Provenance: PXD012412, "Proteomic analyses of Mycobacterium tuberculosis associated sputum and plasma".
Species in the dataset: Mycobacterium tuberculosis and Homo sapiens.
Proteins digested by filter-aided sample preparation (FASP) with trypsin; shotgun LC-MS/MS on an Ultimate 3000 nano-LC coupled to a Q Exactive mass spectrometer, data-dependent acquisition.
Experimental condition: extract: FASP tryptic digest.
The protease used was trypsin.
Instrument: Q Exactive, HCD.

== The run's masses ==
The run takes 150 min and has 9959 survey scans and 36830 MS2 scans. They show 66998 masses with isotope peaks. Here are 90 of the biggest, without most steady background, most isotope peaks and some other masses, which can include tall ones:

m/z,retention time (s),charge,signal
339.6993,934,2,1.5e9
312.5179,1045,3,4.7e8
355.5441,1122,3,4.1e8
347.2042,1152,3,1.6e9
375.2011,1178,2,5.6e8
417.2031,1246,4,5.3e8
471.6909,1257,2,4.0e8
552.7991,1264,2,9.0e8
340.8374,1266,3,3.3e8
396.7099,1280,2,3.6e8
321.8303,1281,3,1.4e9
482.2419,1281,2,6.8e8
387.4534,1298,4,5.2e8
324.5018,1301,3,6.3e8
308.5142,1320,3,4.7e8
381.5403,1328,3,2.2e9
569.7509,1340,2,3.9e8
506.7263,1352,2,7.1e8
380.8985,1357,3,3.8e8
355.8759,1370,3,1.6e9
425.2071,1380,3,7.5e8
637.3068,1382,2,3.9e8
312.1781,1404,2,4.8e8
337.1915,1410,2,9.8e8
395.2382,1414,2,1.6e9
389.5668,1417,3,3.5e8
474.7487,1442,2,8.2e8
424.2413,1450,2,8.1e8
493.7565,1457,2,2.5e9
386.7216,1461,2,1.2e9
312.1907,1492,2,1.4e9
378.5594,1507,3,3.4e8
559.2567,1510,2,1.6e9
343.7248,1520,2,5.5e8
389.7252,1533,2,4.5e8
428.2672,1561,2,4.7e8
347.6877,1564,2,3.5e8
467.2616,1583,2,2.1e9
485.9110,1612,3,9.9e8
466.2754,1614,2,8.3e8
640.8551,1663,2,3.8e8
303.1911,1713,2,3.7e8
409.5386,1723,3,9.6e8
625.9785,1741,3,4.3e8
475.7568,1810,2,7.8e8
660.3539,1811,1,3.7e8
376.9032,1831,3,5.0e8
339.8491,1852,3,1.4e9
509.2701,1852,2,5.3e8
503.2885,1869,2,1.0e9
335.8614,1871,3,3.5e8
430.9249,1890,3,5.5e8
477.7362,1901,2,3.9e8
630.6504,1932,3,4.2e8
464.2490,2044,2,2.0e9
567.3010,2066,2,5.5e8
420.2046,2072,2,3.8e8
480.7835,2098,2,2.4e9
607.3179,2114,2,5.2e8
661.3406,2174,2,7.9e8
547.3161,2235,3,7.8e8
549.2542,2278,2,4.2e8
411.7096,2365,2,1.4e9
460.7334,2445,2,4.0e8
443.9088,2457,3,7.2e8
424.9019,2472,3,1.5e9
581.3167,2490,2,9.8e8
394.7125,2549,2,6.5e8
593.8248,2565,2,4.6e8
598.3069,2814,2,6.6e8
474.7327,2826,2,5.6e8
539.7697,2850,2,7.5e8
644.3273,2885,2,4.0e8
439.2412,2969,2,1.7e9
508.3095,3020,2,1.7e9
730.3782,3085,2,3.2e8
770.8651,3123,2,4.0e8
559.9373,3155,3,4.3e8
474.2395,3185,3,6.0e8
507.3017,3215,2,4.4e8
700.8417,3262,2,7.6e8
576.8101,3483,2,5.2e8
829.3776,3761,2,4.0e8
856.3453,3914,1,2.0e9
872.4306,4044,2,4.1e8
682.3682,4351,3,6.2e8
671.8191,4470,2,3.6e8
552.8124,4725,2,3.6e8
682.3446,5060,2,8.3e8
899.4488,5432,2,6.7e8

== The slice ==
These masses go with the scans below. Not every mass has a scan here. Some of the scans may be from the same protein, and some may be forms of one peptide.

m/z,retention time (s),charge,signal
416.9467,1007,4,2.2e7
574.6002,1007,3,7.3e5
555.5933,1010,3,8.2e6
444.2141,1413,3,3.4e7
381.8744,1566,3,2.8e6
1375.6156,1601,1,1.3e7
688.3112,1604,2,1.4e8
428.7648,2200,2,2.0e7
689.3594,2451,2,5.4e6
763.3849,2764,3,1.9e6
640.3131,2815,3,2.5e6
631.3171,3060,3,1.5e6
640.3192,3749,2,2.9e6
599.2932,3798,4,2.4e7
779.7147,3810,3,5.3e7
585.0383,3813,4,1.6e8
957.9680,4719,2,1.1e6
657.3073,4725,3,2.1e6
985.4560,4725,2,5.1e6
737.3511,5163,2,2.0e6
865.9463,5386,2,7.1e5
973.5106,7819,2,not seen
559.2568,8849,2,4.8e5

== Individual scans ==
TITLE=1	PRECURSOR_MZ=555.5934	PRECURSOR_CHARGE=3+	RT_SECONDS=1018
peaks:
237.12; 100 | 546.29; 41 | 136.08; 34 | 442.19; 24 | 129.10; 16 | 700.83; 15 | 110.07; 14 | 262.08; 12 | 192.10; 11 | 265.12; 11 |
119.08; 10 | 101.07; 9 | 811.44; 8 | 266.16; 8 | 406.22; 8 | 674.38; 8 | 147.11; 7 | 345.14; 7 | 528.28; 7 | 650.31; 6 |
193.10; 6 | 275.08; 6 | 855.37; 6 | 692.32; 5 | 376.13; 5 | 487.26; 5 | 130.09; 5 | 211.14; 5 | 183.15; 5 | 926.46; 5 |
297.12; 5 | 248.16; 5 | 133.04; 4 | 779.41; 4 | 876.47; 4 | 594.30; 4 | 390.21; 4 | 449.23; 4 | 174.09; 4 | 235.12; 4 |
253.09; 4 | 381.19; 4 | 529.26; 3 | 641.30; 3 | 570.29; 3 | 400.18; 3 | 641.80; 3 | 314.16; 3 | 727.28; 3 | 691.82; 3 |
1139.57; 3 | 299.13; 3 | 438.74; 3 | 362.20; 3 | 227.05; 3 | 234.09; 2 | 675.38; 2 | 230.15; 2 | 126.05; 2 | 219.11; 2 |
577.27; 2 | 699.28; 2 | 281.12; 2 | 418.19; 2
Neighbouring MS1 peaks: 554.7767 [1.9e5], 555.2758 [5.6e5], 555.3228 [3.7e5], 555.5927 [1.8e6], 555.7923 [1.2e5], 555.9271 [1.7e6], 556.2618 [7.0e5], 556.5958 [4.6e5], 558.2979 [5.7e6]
Possible peptides:
#1 TYTC(cam)NVDHKPSNTK | near certain
Protein: Immunoglobulin heavy constant gamma 2 (IGHG2, P01859) (or a close relative)
Marked peaks:
110.07	immonium H
129.10	y1-H2O
130.09	y1-NH3
133.04	immonium C(cam)
136.08	immonium Y
147.11	y1
230.15	y2-H2O
234.09	int. TC(cam)-CO
237.12	a2
248.16	y2
253.09	int. DH
262.08	int. TC(cam)
265.12	b2
266.16	int. HK
275.08	int. C(cam)N
281.12	int. PSN-H2O
299.13	int. PSN
362.20	y3
376.13	int. TC(cam)N
381.19	int. DHK
400.18	int. PSNT
406.22	y7^2
449.23	y4
528.28	y5-H2O
529.26	y5-NH3
546.29	y5
570.29	y10^2
641.30	y11-H2O^2
641.80	y11-NH3^2
650.31	y11^2
674.38	y6
691.82	y12-H2O^2
692.32	y12-NH3^2
700.83	y12^2
811.44	y7
926.46	y8
1139.57	y10

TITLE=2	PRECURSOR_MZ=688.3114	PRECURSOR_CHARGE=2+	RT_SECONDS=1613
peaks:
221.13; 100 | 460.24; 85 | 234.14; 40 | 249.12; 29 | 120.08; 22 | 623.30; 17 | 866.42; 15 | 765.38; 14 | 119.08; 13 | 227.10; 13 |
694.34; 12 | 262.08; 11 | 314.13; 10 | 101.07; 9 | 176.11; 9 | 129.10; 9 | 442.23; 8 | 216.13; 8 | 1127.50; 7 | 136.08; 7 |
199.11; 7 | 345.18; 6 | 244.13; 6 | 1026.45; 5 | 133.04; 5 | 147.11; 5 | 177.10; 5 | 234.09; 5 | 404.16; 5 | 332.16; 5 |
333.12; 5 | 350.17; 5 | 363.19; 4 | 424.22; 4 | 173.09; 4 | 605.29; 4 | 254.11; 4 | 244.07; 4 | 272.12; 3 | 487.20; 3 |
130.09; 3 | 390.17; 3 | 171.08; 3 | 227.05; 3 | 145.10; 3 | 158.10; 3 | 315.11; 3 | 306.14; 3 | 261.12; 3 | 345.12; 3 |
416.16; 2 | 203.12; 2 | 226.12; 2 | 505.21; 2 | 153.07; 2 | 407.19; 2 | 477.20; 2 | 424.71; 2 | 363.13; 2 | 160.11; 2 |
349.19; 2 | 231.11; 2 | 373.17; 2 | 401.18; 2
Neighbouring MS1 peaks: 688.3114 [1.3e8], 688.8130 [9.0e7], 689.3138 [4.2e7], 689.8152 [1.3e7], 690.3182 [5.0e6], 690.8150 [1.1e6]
Possible peptides:
#1 TFTC(cam)TAAYPESK | near certain
Protein: Immunoglobulin heavy constant alpha 1 (IGHA1, P01876)
Marked peaks:
120.08	immonium F
129.10	y1-H2O
130.09	y1-NH3
133.04	immonium C(cam)
136.08	immonium Y
145.10	int. TA-CO
147.11	y1
173.09	int. TA
199.11	int. PE-CO
216.13	y2-H2O
221.13	a2
226.12	int. TAA-H2O
227.10	int. PE
231.11	b2-H2O
234.09	int. TC(cam)-CO
234.14	y2
244.07	int. TC(cam)-H2O
244.13	int. TAA
249.12	b2
261.12	int. YP
262.08	int. TC(cam)
306.14	int. AAY
314.13	int. PES
332.16	b3-H2O
333.12	int. C(cam)TA
345.12	int. TC(cam)T-H2O
345.18	y3-H2O
350.17	b3
363.13	int. TC(cam)T
363.19	y3
390.17	int. YPE
404.16	int. C(cam)TAA
407.19	int. TAAY
424.71	y8-H2O^2
442.23	y4-H2O
460.24	y4
605.29	y5-H2O
623.30	y5
694.34	y6
765.38	y7
866.42	y8
1026.45	y9
1127.50	y10

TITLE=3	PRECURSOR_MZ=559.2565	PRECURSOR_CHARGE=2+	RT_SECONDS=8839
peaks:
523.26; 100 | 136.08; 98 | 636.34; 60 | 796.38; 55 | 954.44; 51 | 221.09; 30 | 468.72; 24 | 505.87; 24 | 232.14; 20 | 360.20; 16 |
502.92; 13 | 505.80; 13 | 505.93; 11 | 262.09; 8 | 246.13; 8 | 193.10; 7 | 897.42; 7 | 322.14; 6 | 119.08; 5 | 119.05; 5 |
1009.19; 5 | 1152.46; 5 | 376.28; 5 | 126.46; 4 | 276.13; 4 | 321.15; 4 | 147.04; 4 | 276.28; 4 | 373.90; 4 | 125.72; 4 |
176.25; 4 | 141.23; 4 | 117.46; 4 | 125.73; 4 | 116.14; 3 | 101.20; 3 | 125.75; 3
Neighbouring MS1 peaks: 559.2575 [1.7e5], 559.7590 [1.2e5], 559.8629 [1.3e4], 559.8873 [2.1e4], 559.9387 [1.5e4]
Possible peptides:
#1 YGTC(cam)IYQGR | near certain
Protein: Neutrophil defensin 1 (DEFA1, P59665) (or a close relative)
Marked peaks:
136.08	immonium Y
193.10	a2
221.09	b2
232.14	y2
262.09	int. TC(cam)
322.14	b3
360.20	y3
468.72	y8-H2O^2
523.26	y4
636.34	y5
796.38	y6
897.42	y7
954.44	y8

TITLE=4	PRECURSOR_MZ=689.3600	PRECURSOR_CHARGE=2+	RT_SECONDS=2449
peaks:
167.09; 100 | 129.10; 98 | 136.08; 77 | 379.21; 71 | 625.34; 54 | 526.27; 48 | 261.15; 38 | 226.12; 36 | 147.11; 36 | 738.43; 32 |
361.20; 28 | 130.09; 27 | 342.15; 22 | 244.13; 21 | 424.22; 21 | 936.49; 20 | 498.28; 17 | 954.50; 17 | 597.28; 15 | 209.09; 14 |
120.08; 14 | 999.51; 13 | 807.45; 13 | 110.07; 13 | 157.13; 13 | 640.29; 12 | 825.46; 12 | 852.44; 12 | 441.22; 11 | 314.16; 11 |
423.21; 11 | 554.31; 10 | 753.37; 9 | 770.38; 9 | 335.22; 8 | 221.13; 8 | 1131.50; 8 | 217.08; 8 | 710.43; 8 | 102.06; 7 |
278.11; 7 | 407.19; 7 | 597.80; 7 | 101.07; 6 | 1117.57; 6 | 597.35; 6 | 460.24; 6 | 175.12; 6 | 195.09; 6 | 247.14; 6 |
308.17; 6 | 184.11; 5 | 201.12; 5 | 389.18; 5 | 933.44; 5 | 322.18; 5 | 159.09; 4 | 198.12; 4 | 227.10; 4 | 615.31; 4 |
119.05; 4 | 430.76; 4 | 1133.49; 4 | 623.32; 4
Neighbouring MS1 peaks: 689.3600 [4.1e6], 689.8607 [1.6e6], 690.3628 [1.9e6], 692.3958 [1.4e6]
Possible peptides:
#1 ALH(cam)FVISEYNK | toss-up
#2 (cam)-ALHFVISEYNK | long shot
Too few site-determining ions to place the modification firmly.
Protein: Cystatin-SA (CST2, P09228), if the peptide is right
Marked peaks for the first candidate:
102.06	immonium E
110.07	immonium H
120.08	immonium F
129.10	y1-H2O
130.09	y1-NH3
136.08	immonium Y
147.11	y1
157.13	a2
201.12	int. IS
217.08	int. SE
244.13	y2-NH3
247.14	int. FV
261.15	y2
278.11	int. YN
308.17	int. LH(cam)
314.16	int. H(cam)F-CO
342.15	int. H(cam)F
361.20	b3-H2O
379.21	b3
407.19	y3-NH3
424.22	y3
441.22	int. H(cam)FV
498.28	a4
526.27	b4
554.31	int. LH(cam)FV
597.35	a5
625.34	b5
640.29	y5
710.43	a6
738.43	b6
753.37	y6
807.45	b7-H2O
825.46	b7
852.44	y7
936.49	b8-H2O
954.50	b8
999.51	y8
1117.57	b9

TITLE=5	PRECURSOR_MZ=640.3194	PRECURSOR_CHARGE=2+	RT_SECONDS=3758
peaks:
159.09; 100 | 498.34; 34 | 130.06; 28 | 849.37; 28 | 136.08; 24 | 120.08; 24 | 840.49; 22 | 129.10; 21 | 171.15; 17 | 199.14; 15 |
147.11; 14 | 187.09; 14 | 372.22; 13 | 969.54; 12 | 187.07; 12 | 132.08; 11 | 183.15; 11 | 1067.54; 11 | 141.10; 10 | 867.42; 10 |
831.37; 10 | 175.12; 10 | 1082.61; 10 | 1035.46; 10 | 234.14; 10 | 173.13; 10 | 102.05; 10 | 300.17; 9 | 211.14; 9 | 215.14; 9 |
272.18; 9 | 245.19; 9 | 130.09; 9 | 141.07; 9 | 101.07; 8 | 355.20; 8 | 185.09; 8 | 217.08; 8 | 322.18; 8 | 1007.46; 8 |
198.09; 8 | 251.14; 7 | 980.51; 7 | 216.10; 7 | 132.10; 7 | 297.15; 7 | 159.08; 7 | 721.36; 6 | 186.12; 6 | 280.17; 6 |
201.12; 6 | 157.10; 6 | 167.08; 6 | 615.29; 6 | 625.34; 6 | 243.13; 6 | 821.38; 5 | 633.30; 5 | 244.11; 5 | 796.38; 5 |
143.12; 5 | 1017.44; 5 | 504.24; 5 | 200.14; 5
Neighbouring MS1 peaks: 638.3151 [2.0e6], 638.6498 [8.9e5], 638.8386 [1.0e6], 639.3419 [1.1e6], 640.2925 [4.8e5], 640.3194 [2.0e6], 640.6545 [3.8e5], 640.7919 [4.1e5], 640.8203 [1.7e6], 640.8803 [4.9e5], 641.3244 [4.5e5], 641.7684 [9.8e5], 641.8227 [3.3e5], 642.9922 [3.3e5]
Possible peptides:
#1 (cam)-KTC(cam)SVSEWII | long shot
#2 K(cam)TC(cam)SVSEWII | long shot
Too few site-determining ions to place the modification firmly.
Protein: Beta-microseminoprotein (MSMB, P08118), if the peptide is right
Marked peaks for the first candidate:
102.05	immonium E
132.10	y1
159.09	immonium W
186.12	b1
245.19	y2
615.29	b5-H2O
633.30	b5
821.38	a7
831.37	b7-H2O
849.37	b7
1007.46	a8
1017.44	b8-H2O
1035.46	b8

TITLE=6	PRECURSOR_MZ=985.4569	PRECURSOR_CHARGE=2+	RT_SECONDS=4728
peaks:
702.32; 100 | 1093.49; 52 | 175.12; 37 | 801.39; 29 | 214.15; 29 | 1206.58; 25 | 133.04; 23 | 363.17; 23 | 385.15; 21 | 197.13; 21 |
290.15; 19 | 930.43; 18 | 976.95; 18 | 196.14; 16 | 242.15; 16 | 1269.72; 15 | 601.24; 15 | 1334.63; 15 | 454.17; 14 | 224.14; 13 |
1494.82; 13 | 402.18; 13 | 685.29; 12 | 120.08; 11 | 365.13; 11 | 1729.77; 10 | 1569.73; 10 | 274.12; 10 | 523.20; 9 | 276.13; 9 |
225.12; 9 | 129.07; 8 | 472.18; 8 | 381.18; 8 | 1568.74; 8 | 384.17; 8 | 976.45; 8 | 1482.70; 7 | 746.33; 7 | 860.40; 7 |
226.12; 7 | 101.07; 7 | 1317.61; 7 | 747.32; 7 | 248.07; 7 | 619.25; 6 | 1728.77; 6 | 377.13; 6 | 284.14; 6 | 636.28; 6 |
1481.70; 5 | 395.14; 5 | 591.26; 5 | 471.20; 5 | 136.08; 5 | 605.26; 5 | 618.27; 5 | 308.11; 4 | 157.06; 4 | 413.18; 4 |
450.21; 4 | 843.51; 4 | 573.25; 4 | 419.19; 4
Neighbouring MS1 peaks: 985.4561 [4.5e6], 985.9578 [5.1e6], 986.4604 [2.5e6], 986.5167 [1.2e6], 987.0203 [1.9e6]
Possible peptides:
#1 QLC(cam)SFQIYEVPWEDR | near certain
Protein: Cystatin-SA (CST2, P09228)
Marked peaks:
101.07	a1
120.08	immonium F
133.04	immonium C(cam)
136.08	immonium Y
175.12	y1
197.13	int. VP
214.15	a2
224.14	b2-H2O
225.12	b2-NH3
242.15	b2
248.07	int. C(cam)S
276.13	int. FQ
284.14	int. PW
290.15	y2
363.17	int. SFQ
377.13	int. C(cam)SF-H2O
384.17	b3-H2O
385.15	b3-NH3
395.14	int. C(cam)SF
402.18	b3
413.18	int. PWE
419.19	y3
471.20	b4-H2O
472.18	b4-NH3
523.20	int. C(cam)SFQ
605.26	y4
618.27	b5-H2O
619.25	b5-NH3
636.28	b5
685.29	y5-NH3
702.32	y5
746.33	b6-H2O
747.32	b6-NH3
801.39	y6
860.40	b7-NH3
930.43	y7
976.45	precursor-H2O^2
1093.49	y8
1206.58	y9
1317.61	y10-NH3
1334.63	y10
1481.70	y11
1482.70	y11+i
1568.74	y12
1569.73	y12+i
1728.77	y13
1729.77	y13+i

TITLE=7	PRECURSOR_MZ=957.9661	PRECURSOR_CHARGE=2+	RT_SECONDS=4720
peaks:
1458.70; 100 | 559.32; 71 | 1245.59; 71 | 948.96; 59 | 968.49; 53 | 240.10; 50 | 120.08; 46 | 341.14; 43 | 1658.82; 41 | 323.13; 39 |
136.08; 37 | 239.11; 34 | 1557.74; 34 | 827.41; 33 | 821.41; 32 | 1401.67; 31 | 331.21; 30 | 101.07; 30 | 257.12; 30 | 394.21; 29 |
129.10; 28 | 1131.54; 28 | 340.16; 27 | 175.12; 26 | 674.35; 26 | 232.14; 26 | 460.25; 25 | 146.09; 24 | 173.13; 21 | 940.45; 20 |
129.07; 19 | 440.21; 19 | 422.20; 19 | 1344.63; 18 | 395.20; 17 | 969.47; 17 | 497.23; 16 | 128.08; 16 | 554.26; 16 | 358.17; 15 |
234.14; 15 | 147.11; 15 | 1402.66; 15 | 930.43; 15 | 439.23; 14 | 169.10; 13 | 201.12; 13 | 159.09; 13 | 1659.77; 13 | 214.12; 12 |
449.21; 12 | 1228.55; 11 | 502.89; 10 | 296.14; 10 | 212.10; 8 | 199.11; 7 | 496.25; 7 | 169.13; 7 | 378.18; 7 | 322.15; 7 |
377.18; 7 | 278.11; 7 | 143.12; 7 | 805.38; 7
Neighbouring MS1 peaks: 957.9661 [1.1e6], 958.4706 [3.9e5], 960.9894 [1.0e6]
Possible peptides:
#1 QQTVGGVNYFFDVEVGR | near certain
Protein: Cystatin-SN (CST1, P01037)
Marked peaks:
101.07	a1
120.08	immonium F
136.08	immonium Y
173.13	int. TV-CO
175.12	y1
201.12	int. TV
214.12	int. VN
232.14	y2
239.11	b2-H2O
240.10	b2-NH3
257.12	b2
278.11	int. NY
331.21	y3
340.16	b3-H2O
341.14	b3-NH3
358.17	b3
377.18	int. VNY
439.23	b4-H2O
440.21	b4-NH3
460.25	y4
496.25	b5-H2O
497.23	b5-NH3
554.26	b6-NH3
559.32	y5
674.35	y6
821.41	y7
930.43	b9-NH3
948.96	precursor-H2O^2
968.49	y8
1131.54	y9
1228.55	y10-NH3
1245.59	y10
1401.67	y12
1458.70	y13
1658.82	y15

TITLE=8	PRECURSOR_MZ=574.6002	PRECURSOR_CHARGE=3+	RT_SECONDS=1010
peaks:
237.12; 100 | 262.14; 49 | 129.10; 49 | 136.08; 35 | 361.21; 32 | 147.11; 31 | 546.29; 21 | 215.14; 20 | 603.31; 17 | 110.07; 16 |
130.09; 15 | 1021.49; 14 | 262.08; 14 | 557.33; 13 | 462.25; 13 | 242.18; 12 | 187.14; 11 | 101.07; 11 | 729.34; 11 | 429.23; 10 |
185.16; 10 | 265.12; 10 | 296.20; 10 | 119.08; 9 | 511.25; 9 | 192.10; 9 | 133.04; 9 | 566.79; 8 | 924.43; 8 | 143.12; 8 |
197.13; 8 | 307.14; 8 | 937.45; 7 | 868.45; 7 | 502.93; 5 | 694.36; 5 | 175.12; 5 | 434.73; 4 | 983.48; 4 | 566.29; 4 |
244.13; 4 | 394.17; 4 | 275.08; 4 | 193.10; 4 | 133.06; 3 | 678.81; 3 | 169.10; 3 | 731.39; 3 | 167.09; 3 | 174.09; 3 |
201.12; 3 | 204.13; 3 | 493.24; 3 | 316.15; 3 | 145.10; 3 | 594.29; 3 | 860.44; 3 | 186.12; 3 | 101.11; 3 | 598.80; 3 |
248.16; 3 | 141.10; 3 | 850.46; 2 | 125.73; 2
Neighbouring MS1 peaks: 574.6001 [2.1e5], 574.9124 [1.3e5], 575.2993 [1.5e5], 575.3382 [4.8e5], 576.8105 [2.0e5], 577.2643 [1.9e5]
Possible peptides:
#1 TYTC(cam)NVDHK(cam)PSNTK | toss-up
#2 TYTC(cam)NVDH(cam)KPSNTK | long shot
Too few site-determining ions to place the modification firmly.
Protein: Immunoglobulin heavy constant gamma 2 (IGHG2, P01859) (or a close relative), if the peptide is right
Marked peaks for the first candidate:
101.11	immonium K
110.07	immonium H
129.10	y1-H2O
130.09	y1-NH3
133.04	immonium C(cam)
136.08	immonium Y
147.11	y1
237.12	a2
248.16	y2
265.12	b2
434.73	y7^2
546.29	y5
598.80	y10^2
678.81	y11^2
729.34	y12^2
731.39	y6
850.46	y7-H2O
868.45	y7
983.48	y8

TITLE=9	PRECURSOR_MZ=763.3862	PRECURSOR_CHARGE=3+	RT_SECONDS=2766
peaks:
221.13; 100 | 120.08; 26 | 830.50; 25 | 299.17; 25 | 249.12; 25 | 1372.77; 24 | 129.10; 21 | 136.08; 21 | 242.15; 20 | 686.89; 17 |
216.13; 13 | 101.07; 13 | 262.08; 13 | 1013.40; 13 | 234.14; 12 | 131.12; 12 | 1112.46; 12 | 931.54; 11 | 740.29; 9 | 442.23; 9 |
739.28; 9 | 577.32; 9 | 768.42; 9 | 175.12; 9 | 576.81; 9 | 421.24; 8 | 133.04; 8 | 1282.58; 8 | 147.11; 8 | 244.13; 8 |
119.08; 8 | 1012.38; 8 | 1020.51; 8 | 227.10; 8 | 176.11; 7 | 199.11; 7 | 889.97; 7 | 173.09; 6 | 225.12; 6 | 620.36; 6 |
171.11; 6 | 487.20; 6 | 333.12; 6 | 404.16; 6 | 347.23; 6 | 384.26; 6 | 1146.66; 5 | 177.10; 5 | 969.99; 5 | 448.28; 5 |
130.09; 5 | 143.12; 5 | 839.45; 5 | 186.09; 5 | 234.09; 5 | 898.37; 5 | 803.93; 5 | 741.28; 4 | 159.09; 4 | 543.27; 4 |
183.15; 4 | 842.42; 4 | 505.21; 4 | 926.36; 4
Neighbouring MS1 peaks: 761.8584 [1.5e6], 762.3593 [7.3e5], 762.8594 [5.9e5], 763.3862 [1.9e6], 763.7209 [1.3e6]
Relative to scan 2, the neutral mass is about 912.53 Da heavier. The peaks in common include scan 2's b2, y1 and y2. Shifted by that mass: scan 2's y4 to 1372.77 (y13 here).
Possible peptides:
#1 TFTC(cam)TAAYPESKTPLTATLSK | near certain
Protein: Immunoglobulin heavy constant alpha 1 (IGHA1, P01876)
Marked peaks:
120.08	immonium F
129.10	y1-H2O
130.09	y1-NH3
133.04	immonium C(cam)
136.08	immonium Y
147.11	y1
171.11	int. TP-CO
173.09	int. TA
199.11	int. TP
216.13	y2-H2O
221.13	a2
227.10	int. PE
234.09	int. TC(cam)-CO
234.14	y2
244.13	int. TAA
249.12	b2
262.08	int. TC(cam)
333.12	int. C(cam)TA
347.23	y3
404.16	int. C(cam)TAA
442.23	int. PESK
448.28	y4
543.27	int. PESKT
620.36	y6
686.89	y13^2
768.42	y14^2
803.93	y15^2
830.50	y8
839.45	y16^2
889.97	y17^2
898.37	b8-H2O
931.54	y9
969.99	y18^2
1020.51	y19^2
1146.66	y11
1372.77	y13

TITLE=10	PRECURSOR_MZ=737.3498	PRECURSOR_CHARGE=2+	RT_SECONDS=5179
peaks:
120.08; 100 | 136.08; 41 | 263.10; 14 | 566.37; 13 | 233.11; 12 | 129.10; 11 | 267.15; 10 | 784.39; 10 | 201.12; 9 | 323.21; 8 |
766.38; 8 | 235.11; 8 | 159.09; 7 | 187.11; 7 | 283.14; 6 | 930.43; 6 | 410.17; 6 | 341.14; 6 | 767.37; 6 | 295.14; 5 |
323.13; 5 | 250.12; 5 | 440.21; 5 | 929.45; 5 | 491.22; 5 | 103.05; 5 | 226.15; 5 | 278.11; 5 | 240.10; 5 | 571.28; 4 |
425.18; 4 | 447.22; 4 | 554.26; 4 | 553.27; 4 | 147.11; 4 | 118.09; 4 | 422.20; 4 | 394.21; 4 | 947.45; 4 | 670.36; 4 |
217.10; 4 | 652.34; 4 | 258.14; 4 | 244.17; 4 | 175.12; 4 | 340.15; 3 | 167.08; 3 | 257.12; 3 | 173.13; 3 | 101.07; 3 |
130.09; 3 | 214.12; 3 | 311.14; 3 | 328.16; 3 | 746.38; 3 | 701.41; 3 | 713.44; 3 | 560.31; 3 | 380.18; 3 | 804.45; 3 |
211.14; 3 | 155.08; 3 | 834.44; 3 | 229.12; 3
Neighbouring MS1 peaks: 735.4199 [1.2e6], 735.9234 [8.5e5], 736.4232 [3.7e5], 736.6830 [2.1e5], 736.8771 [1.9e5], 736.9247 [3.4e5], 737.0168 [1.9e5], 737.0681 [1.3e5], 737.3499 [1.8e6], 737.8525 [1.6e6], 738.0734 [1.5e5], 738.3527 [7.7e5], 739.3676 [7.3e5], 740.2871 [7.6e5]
Against scan 7, this peptide measures about 441.23 Da lighter. Shared peaks include scan 7's b2. Shifted by that mass: scan 7's y5 to 118.09 (y1 here), y6 to 233.11 (y2 here), y7 to 380.18 (y3 here).
Possible peptides:
#1 QQTVGGVNYFFDV | near certain
Protein: Cystatin-SN (CST1, P01037)
Marked peaks:
101.07	a1
118.09	y1
120.08	immonium F
136.08	immonium Y
173.13	int. TV-CO
201.12	int. TV
214.12	int. VN
233.11	y2
235.11	int. FD-CO
240.10	b2-NH3
250.12	int. NY-CO
257.12	b2
258.14	int. TVG
263.10	int. FD
267.15	int. FF-CO
278.11	int. NY
283.14	int. YF-CO
295.14	int. FF
311.14	int. YF
328.16	int. GGVN
341.14	b3-NH3
380.18	y3
410.17	int. FFD
425.18	int. NYF
440.21	b4-NH3
553.27	b6-H2O
554.26	b6-NH3
571.28	b6
652.34	b7-H2O
670.36	b7
766.38	b8-H2O
767.37	b8-NH3
784.39	b8
929.45	b9-H2O
930.43	b9-NH3
947.45	b9

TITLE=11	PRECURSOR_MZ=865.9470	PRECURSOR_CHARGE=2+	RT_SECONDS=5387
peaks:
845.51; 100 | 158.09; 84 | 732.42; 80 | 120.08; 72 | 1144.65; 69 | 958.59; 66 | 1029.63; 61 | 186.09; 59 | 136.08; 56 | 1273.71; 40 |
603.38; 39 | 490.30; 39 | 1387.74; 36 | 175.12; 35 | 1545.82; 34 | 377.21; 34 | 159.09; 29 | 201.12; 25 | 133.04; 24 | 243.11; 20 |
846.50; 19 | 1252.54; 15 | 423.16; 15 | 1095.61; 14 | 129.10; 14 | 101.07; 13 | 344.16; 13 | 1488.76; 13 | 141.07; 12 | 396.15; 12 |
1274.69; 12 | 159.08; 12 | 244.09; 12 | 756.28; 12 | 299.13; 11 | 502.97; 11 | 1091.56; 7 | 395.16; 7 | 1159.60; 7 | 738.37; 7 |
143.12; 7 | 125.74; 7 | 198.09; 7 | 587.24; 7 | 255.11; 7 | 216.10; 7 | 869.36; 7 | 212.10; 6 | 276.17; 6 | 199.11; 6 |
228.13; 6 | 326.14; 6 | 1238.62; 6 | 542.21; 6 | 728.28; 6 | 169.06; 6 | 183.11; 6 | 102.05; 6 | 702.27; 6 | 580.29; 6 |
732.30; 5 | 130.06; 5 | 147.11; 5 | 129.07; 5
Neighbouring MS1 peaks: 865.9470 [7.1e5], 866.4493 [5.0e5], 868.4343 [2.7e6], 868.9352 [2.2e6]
Possible peptides:
#1 (cam)-GAGTNEDALIEILTTR | likely
Protein: Annexin A3 (ANXA3, P12429), if the peptide is right
Marked peaks:
101.07	int. AG-CO
102.05	immonium E
129.07	int. AG
141.07	int. GT-H2O
158.09	a2
159.08	int. GT
175.12	y1
186.09	b2
198.09	int. TN-H2O
216.10	int. TN
243.11	b3
244.09	int. NE
276.17	y2
326.14	b4-H2O
344.16	b4
377.21	y3
490.30	y4
587.24	b6
603.38	y5
702.27	b7
732.42	y6
756.28	b8-NH3
845.51	y7
869.36	b9-NH3
958.59	y8
1029.63	y9
1144.65	y10
1273.71	y11
1387.74	y12
1545.82	y14

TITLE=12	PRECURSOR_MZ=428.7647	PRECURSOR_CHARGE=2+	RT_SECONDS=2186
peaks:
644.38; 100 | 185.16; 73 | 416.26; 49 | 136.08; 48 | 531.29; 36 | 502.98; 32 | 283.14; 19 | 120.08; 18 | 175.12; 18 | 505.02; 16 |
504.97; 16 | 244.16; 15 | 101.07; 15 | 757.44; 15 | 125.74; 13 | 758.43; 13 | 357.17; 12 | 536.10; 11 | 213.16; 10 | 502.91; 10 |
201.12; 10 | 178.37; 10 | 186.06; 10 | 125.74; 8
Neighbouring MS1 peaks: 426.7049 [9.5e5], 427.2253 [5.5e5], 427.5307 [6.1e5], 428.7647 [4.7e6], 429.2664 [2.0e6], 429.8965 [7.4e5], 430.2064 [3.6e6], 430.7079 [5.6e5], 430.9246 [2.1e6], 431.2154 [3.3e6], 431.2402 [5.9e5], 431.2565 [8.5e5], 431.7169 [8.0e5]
Possible peptides:
#1 VLLDQLR | very likely
Protein: Adipocyte plasma membrane-associated protein (APMAP, Q9HDC9) (or a close relative)
Marked peaks:
101.07	immonium Q
175.12	y1
185.16	a2
213.16	b2
357.17	int. LDQ
416.26	y3
531.29	y4
644.38	y5
757.44	y6

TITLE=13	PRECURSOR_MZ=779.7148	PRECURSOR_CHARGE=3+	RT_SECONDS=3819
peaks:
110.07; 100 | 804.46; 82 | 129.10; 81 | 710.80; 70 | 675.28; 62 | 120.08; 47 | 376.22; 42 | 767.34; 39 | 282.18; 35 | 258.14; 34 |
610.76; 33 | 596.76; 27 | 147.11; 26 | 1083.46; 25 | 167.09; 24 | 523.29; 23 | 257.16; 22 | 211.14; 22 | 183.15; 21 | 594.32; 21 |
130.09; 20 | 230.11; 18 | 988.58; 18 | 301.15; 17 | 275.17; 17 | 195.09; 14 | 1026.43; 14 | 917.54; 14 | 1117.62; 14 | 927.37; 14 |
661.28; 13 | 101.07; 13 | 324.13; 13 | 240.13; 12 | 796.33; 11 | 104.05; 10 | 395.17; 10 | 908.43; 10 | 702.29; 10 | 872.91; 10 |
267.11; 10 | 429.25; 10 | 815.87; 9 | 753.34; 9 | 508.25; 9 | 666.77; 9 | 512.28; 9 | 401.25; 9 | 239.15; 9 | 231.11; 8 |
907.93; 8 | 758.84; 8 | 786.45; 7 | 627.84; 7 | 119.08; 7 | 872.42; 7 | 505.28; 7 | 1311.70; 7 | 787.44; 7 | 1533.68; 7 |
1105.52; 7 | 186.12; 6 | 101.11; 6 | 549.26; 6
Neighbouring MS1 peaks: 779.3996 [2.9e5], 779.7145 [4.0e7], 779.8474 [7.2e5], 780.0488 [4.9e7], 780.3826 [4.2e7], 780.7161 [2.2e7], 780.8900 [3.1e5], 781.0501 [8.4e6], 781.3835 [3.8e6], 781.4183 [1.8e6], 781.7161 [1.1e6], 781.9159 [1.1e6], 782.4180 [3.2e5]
Possible peptides:
#1 KGDTFSC(cam)MVGHEALPLAFTQK | near certain
Protein: Immunoglobulin heavy constant alpha 1 (IGHA1, P01876)
Marked peaks:
101.07	immonium Q
101.11	a1
104.05	immonium M
110.07	immonium H
120.08	immonium F
129.10	y1-H2O
130.09	y1-NH3
147.11	y1
167.09	int. GH-CO
183.15	int. LP-CO
186.12	b2
195.09	int. GH
211.14	int. LP
230.11	int. TQ
231.11	int. MV
257.16	y2-H2O
258.14	y2-NH3
267.11	int. HE
275.17	y2
282.18	int. ALP
301.15	b3
324.13	int. GHE
376.22	y3
395.17	int. GHEA
429.25	int. PLAF
505.28	y4-H2O
523.29	y4
549.26	b5
594.32	y5
610.76	b11^2
627.84	y11^2
666.77	b12-NH3^2
675.28	b12^2
702.29	b13-NH3^2
710.80	b13^2
758.84	b14-NH3^2
767.34	b14^2
786.45	y7-H2O
796.33	b7
804.46	y7
815.87	b15^2
907.93	b17^2
908.43	b17^2+i
917.54	y8
927.37	b8
988.58	y9
1026.43	b9
1083.46	b10
1117.62	y10
1311.70	y12
1533.68	b14

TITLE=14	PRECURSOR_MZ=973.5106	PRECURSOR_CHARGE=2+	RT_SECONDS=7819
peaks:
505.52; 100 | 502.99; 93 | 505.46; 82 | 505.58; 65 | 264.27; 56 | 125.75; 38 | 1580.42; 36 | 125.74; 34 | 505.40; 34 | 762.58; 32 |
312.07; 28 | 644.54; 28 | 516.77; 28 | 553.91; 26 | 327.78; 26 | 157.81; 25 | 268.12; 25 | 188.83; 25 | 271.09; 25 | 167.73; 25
Possible peptides: no reliable match

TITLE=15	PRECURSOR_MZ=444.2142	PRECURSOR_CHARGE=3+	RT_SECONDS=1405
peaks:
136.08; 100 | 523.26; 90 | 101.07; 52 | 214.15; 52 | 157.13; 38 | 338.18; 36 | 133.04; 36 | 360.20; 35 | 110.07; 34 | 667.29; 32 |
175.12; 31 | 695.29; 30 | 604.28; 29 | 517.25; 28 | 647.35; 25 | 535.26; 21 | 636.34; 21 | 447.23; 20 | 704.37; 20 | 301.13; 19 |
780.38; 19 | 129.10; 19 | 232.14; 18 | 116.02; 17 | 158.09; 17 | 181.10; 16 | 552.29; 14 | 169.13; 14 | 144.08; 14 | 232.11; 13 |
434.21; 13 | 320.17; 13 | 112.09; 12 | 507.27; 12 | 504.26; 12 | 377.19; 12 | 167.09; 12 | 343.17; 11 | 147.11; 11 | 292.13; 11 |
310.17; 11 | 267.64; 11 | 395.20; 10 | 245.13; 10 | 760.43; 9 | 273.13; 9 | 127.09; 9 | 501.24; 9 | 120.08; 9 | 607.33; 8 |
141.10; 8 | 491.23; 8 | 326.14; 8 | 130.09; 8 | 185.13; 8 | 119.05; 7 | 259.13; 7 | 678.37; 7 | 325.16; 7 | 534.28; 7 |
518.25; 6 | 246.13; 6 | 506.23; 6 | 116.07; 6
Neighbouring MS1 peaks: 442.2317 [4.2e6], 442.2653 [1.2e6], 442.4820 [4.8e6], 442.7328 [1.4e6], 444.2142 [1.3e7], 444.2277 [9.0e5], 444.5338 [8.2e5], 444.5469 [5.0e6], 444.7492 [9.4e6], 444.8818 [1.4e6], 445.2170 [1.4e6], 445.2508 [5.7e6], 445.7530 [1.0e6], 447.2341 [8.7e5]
Against scan 3, this peptide measures about 213.12 Da heavier. Shared peaks include scan 3's y2, y3, y4 and y5. Shifted by that mass: that scan's b2 to 434.21 (b3 here), b3 to 535.26 (b4 here).
Possible peptides:
#1 (cam)-RYGTC(cam)IYQGR | likely
Protein: Neutrophil defensin 1 (DEFA1, P59665) (or a close relative), if the peptide is right
Marked peaks:
101.07	immonium Q
112.09	immonium R-NH3
133.04	immonium C(cam)
136.08	immonium Y
158.09	y1-NH3
175.12	y1
232.14	y2
259.13	b4-H2O^2
343.17	y3-NH3
360.20	y3
377.19	b2
434.21	b3
506.23	y4-NH3
507.27	a4
517.25	b4-H2O
523.26	y4
535.26	b4
636.34	y5
667.29	a5
695.29	b5

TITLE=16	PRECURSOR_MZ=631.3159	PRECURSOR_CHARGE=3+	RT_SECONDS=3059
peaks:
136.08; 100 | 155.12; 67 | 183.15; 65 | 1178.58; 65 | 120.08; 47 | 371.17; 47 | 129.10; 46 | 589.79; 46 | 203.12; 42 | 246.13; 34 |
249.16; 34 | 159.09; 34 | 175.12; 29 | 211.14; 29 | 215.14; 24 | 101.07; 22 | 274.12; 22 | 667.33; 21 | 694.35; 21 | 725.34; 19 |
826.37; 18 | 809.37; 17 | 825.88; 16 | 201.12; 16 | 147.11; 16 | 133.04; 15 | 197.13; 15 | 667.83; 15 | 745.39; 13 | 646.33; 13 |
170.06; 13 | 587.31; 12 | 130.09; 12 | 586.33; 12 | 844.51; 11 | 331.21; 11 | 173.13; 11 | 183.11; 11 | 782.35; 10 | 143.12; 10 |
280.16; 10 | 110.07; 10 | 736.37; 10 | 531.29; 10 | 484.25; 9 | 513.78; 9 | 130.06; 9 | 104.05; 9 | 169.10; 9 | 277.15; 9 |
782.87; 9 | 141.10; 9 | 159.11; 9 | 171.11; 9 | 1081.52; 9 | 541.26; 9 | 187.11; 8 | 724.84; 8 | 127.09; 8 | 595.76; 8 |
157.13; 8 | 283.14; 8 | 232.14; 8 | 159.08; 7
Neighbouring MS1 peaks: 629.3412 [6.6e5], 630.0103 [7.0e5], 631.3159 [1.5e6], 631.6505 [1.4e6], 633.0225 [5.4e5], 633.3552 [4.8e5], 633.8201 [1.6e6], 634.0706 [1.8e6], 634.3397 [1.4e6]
Possible peptides:
#1 VMPIC(cam)LPSK(cam)DYAEVGR | likely
Protein: Haptoglobin (HP, P00738), if the peptide is right
Marked peaks:
104.05	immonium M
133.04	immonium C(cam)
136.08	immonium Y
175.12	y1
203.12	a2
232.14	y2
331.21	y3
371.17	int. PIC(cam)
484.25	int. PIC(cam)L
531.29	y5
541.26	y9^2
589.79	y10^2
646.33	y11^2
694.35	y6
809.37	y7
1081.52	y9
1178.58	y10

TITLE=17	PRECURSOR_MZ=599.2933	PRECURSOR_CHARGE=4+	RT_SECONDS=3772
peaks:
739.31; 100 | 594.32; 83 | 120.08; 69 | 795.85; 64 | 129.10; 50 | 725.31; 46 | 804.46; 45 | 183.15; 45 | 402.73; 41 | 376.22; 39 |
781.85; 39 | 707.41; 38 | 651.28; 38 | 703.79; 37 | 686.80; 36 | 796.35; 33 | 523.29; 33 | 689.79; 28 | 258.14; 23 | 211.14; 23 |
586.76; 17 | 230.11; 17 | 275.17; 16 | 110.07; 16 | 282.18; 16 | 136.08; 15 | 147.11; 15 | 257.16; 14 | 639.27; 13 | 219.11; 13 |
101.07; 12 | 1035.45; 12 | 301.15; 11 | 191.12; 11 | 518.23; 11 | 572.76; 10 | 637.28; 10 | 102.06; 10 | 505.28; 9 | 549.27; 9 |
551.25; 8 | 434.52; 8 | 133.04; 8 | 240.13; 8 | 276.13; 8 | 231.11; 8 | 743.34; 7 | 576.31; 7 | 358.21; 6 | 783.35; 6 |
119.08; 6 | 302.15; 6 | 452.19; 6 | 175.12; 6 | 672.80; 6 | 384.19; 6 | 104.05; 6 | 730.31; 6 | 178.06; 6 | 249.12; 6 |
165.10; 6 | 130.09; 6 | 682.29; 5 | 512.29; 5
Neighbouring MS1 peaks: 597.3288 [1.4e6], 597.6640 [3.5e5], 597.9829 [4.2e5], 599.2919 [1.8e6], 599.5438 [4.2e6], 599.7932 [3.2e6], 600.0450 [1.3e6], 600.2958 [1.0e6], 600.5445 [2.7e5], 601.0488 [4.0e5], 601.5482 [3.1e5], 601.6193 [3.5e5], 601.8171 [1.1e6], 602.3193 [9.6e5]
Possible peptides:
#1 KGDTFSC(cam)MVGH(cam)EALPLAFTQK | toss-up
#2 KGDTFSC(cam)M(cam)VGHEALPLAFTQK | long shot
Too few site-determining ions to place the modification firmly.
Protein: Immunoglobulin heavy constant alpha 1 (IGHA1, P01876), if the peptide is right
Marked peaks for the first candidate:
101.07	immonium Q
102.06	immonium E
104.05	immonium M
110.07	immonium H
120.08	immonium F
129.10	y1-H2O
130.09	y1-NH3
133.04	immonium C(cam)
147.11	y1
183.15	int. LP-CO
191.12	int. AF-CO
211.14	int. LP
219.11	int. AF
230.11	int. TQ
231.11	int. MV
249.12	int. TF
257.16	y2-H2O
258.14	y2-NH3
275.17	y2
282.18	int. ALP
301.15	b3
358.21	y3-H2O
376.22	y3
384.19	b4-H2O
402.73	y7^2
452.19	int. GH(cam)EA
505.28	y4-H2O
523.29	y4
549.27	b5
576.31	y5-H2O
594.32	y5
639.27	b11^2
703.79	b12^2
707.41	y6
730.31	b13-H2O^2
739.31	b13^2
795.85	b14^2
804.46	y7

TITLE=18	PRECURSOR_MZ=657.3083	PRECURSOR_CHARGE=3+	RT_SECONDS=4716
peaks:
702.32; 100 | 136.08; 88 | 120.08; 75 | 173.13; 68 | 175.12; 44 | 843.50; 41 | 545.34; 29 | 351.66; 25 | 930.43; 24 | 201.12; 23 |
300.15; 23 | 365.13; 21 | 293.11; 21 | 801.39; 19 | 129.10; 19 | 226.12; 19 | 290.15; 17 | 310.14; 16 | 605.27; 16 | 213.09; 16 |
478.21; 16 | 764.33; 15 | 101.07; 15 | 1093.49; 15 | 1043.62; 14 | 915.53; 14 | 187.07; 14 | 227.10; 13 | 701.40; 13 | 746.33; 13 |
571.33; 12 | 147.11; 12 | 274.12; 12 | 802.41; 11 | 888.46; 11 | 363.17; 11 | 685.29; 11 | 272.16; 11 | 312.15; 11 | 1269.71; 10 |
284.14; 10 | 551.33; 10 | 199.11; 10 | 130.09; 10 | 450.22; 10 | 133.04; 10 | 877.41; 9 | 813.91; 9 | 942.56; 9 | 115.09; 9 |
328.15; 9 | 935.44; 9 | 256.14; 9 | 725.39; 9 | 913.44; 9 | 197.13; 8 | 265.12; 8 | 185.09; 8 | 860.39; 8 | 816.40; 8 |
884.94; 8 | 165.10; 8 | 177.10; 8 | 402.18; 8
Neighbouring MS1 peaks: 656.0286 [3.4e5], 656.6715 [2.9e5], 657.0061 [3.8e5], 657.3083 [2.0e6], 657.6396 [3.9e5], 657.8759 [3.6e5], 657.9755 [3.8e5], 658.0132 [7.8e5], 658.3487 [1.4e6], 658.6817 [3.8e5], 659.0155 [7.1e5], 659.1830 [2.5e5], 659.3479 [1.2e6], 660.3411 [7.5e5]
The same neutral mass as scan 6, at another charge and at about the same time. The peaks in common include scan 6's b3, y1, y2, y4, y5, y6, y7 and y8.
Possible peptides:
#1 QLC(cam)SFQIYEVPWEDR | near certain
Protein: Cystatin-SA (CST2, P09228)
Marked peaks:
101.07	a1
120.08	immonium F
133.04	immonium C(cam)
136.08	immonium Y
175.12	y1
197.13	int. VP
256.14	int. PW-CO
265.12	int. YE-CO
274.12	int. LC(cam)
284.14	int. PW
290.15	y2
293.11	int. YE
351.66	y5^2
363.17	int. SFQ
402.18	b3
605.27	y4
685.29	y5-NH3
702.32	y5
746.33	b6-H2O
764.33	b6
801.39	y6
860.39	b7-NH3
877.41	b7
930.43	y7
1093.49	y8

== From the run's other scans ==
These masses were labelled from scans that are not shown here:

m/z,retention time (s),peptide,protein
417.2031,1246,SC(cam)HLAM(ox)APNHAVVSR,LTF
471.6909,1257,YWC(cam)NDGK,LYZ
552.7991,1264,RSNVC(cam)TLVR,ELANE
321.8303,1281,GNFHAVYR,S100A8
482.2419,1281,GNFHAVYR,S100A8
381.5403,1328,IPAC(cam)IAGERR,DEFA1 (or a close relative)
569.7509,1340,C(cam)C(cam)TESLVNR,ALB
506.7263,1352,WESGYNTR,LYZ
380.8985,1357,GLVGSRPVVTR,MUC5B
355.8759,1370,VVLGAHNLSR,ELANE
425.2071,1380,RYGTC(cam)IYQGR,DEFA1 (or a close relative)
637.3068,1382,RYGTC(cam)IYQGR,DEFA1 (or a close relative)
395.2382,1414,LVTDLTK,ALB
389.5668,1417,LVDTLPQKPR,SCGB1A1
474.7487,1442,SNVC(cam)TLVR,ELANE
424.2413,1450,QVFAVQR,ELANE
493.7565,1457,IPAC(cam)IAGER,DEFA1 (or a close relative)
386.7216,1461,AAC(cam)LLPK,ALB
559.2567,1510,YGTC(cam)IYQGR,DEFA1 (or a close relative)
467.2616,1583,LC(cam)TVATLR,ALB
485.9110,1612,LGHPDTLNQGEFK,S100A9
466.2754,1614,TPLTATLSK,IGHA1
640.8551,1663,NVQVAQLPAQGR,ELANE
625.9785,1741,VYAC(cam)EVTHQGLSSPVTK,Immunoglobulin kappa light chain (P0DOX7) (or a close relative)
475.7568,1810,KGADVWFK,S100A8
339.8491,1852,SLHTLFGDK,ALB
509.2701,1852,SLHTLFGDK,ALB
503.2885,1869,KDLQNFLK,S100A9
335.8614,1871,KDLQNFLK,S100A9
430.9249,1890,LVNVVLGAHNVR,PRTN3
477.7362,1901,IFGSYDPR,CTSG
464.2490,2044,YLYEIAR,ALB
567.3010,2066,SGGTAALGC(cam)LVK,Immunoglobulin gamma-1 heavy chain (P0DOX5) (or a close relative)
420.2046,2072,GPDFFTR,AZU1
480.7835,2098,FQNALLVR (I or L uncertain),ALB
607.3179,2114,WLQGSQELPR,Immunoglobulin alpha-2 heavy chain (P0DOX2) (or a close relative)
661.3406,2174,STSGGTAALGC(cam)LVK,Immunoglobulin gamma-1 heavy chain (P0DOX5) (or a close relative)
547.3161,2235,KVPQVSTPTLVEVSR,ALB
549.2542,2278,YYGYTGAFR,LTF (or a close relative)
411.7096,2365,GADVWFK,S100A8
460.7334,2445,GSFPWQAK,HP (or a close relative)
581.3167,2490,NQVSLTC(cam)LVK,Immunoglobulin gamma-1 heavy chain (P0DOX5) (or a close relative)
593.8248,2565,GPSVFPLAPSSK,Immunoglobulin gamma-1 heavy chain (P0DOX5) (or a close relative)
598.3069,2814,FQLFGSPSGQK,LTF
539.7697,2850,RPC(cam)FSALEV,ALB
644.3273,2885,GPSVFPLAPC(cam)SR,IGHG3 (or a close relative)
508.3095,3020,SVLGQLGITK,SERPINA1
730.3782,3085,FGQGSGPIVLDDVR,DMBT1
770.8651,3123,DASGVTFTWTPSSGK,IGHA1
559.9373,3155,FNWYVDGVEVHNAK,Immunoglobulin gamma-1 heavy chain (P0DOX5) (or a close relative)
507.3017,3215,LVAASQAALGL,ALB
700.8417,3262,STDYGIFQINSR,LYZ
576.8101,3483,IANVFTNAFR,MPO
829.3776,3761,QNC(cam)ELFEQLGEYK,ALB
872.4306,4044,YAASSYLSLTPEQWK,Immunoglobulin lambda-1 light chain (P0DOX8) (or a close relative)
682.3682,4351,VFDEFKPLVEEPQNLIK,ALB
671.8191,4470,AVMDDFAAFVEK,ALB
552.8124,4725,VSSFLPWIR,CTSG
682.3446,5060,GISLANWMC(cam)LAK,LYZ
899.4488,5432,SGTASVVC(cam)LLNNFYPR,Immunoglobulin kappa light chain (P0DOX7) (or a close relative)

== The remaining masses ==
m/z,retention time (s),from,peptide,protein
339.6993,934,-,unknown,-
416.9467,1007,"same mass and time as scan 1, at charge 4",TYTC(cam)NVDHKPSNTK,IGHG2 (or a close relative)
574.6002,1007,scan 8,TYTC(cam)NVDHK(cam)PSNTK (only a guess),"IGHG2 (or a close relative), if the peptide is right"
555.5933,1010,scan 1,TYTC(cam)NVDHKPSNTK,IGHG2 (or a close relative)
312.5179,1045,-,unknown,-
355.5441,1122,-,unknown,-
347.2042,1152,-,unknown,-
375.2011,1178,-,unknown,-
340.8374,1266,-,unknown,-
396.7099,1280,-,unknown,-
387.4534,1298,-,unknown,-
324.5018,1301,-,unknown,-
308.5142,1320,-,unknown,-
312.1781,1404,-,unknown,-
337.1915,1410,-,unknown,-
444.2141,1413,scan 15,(cam)-RYGTC(cam)IYQGR (uncertain),"DEFA1 (or a close relative), if the peptide is right"
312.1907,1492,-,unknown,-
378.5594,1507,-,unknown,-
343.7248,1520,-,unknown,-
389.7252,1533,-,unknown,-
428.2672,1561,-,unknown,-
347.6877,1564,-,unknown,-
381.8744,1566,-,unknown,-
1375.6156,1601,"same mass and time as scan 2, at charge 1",TFTC(cam)TAAYPESK,IGHA1
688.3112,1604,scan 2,TFTC(cam)TAAYPESK,IGHA1
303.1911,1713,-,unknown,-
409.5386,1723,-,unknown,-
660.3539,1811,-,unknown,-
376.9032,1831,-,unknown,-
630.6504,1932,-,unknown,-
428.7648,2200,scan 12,VLLDQLR,APMAP (or a close relative)
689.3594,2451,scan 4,ALH(cam)FVISEYNK (uncertain),"CST2, if the peptide is right"
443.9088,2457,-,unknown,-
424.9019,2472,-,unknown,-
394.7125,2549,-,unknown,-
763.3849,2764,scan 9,TFTC(cam)TAAYPESKTPLTATLSK,IGHA1
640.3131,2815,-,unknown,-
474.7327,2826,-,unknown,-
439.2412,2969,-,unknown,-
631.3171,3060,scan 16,VMPIC(cam)LPSK(cam)DYAEVGR (uncertain),"HP, if the peptide is right"
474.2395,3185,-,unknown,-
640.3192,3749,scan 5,(cam)-KTC(cam)SVSEWII (only a guess),"MSMB, if the peptide is right"
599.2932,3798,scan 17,KGDTFSC(cam)MVGH(cam)EALPLAFTQK (only a guess),"IGHA1, if the peptide is right"
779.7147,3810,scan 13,KGDTFSC(cam)MVGHEALPLAFTQK,IGHA1
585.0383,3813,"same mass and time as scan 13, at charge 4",KGDTFSC(cam)MVGHEALPLAFTQK,IGHA1
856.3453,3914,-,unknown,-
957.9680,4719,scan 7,QQTVGGVNYFFDVEVGR,CST1
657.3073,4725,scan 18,QLC(cam)SFQIYEVPWEDR,CST2
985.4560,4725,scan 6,QLC(cam)SFQIYEVPWEDR,CST2
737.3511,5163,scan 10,QQTVGGVNYFFDV,CST1
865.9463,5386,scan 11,(cam)-GAGTNEDALIEILTTR (uncertain),"ANXA3, if the peptide is right"
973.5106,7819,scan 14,unknown,-
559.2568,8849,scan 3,YGTC(cam)IYQGR,DEFA1 (or a close relative)

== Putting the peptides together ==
- Scans 2, 9 and 13: 3 peptides of Immunoglobulin heavy constant alpha 1 (IGHA1, P01876). These scans cover residues 201-221 and 307-327 of its 398 residues. Scan 17 may belong here too.
- Scans 7 and 10: 2 peptides of Cystatin-SN (CST1, P01037). These scans cover residues 75-91 of its 141 residues.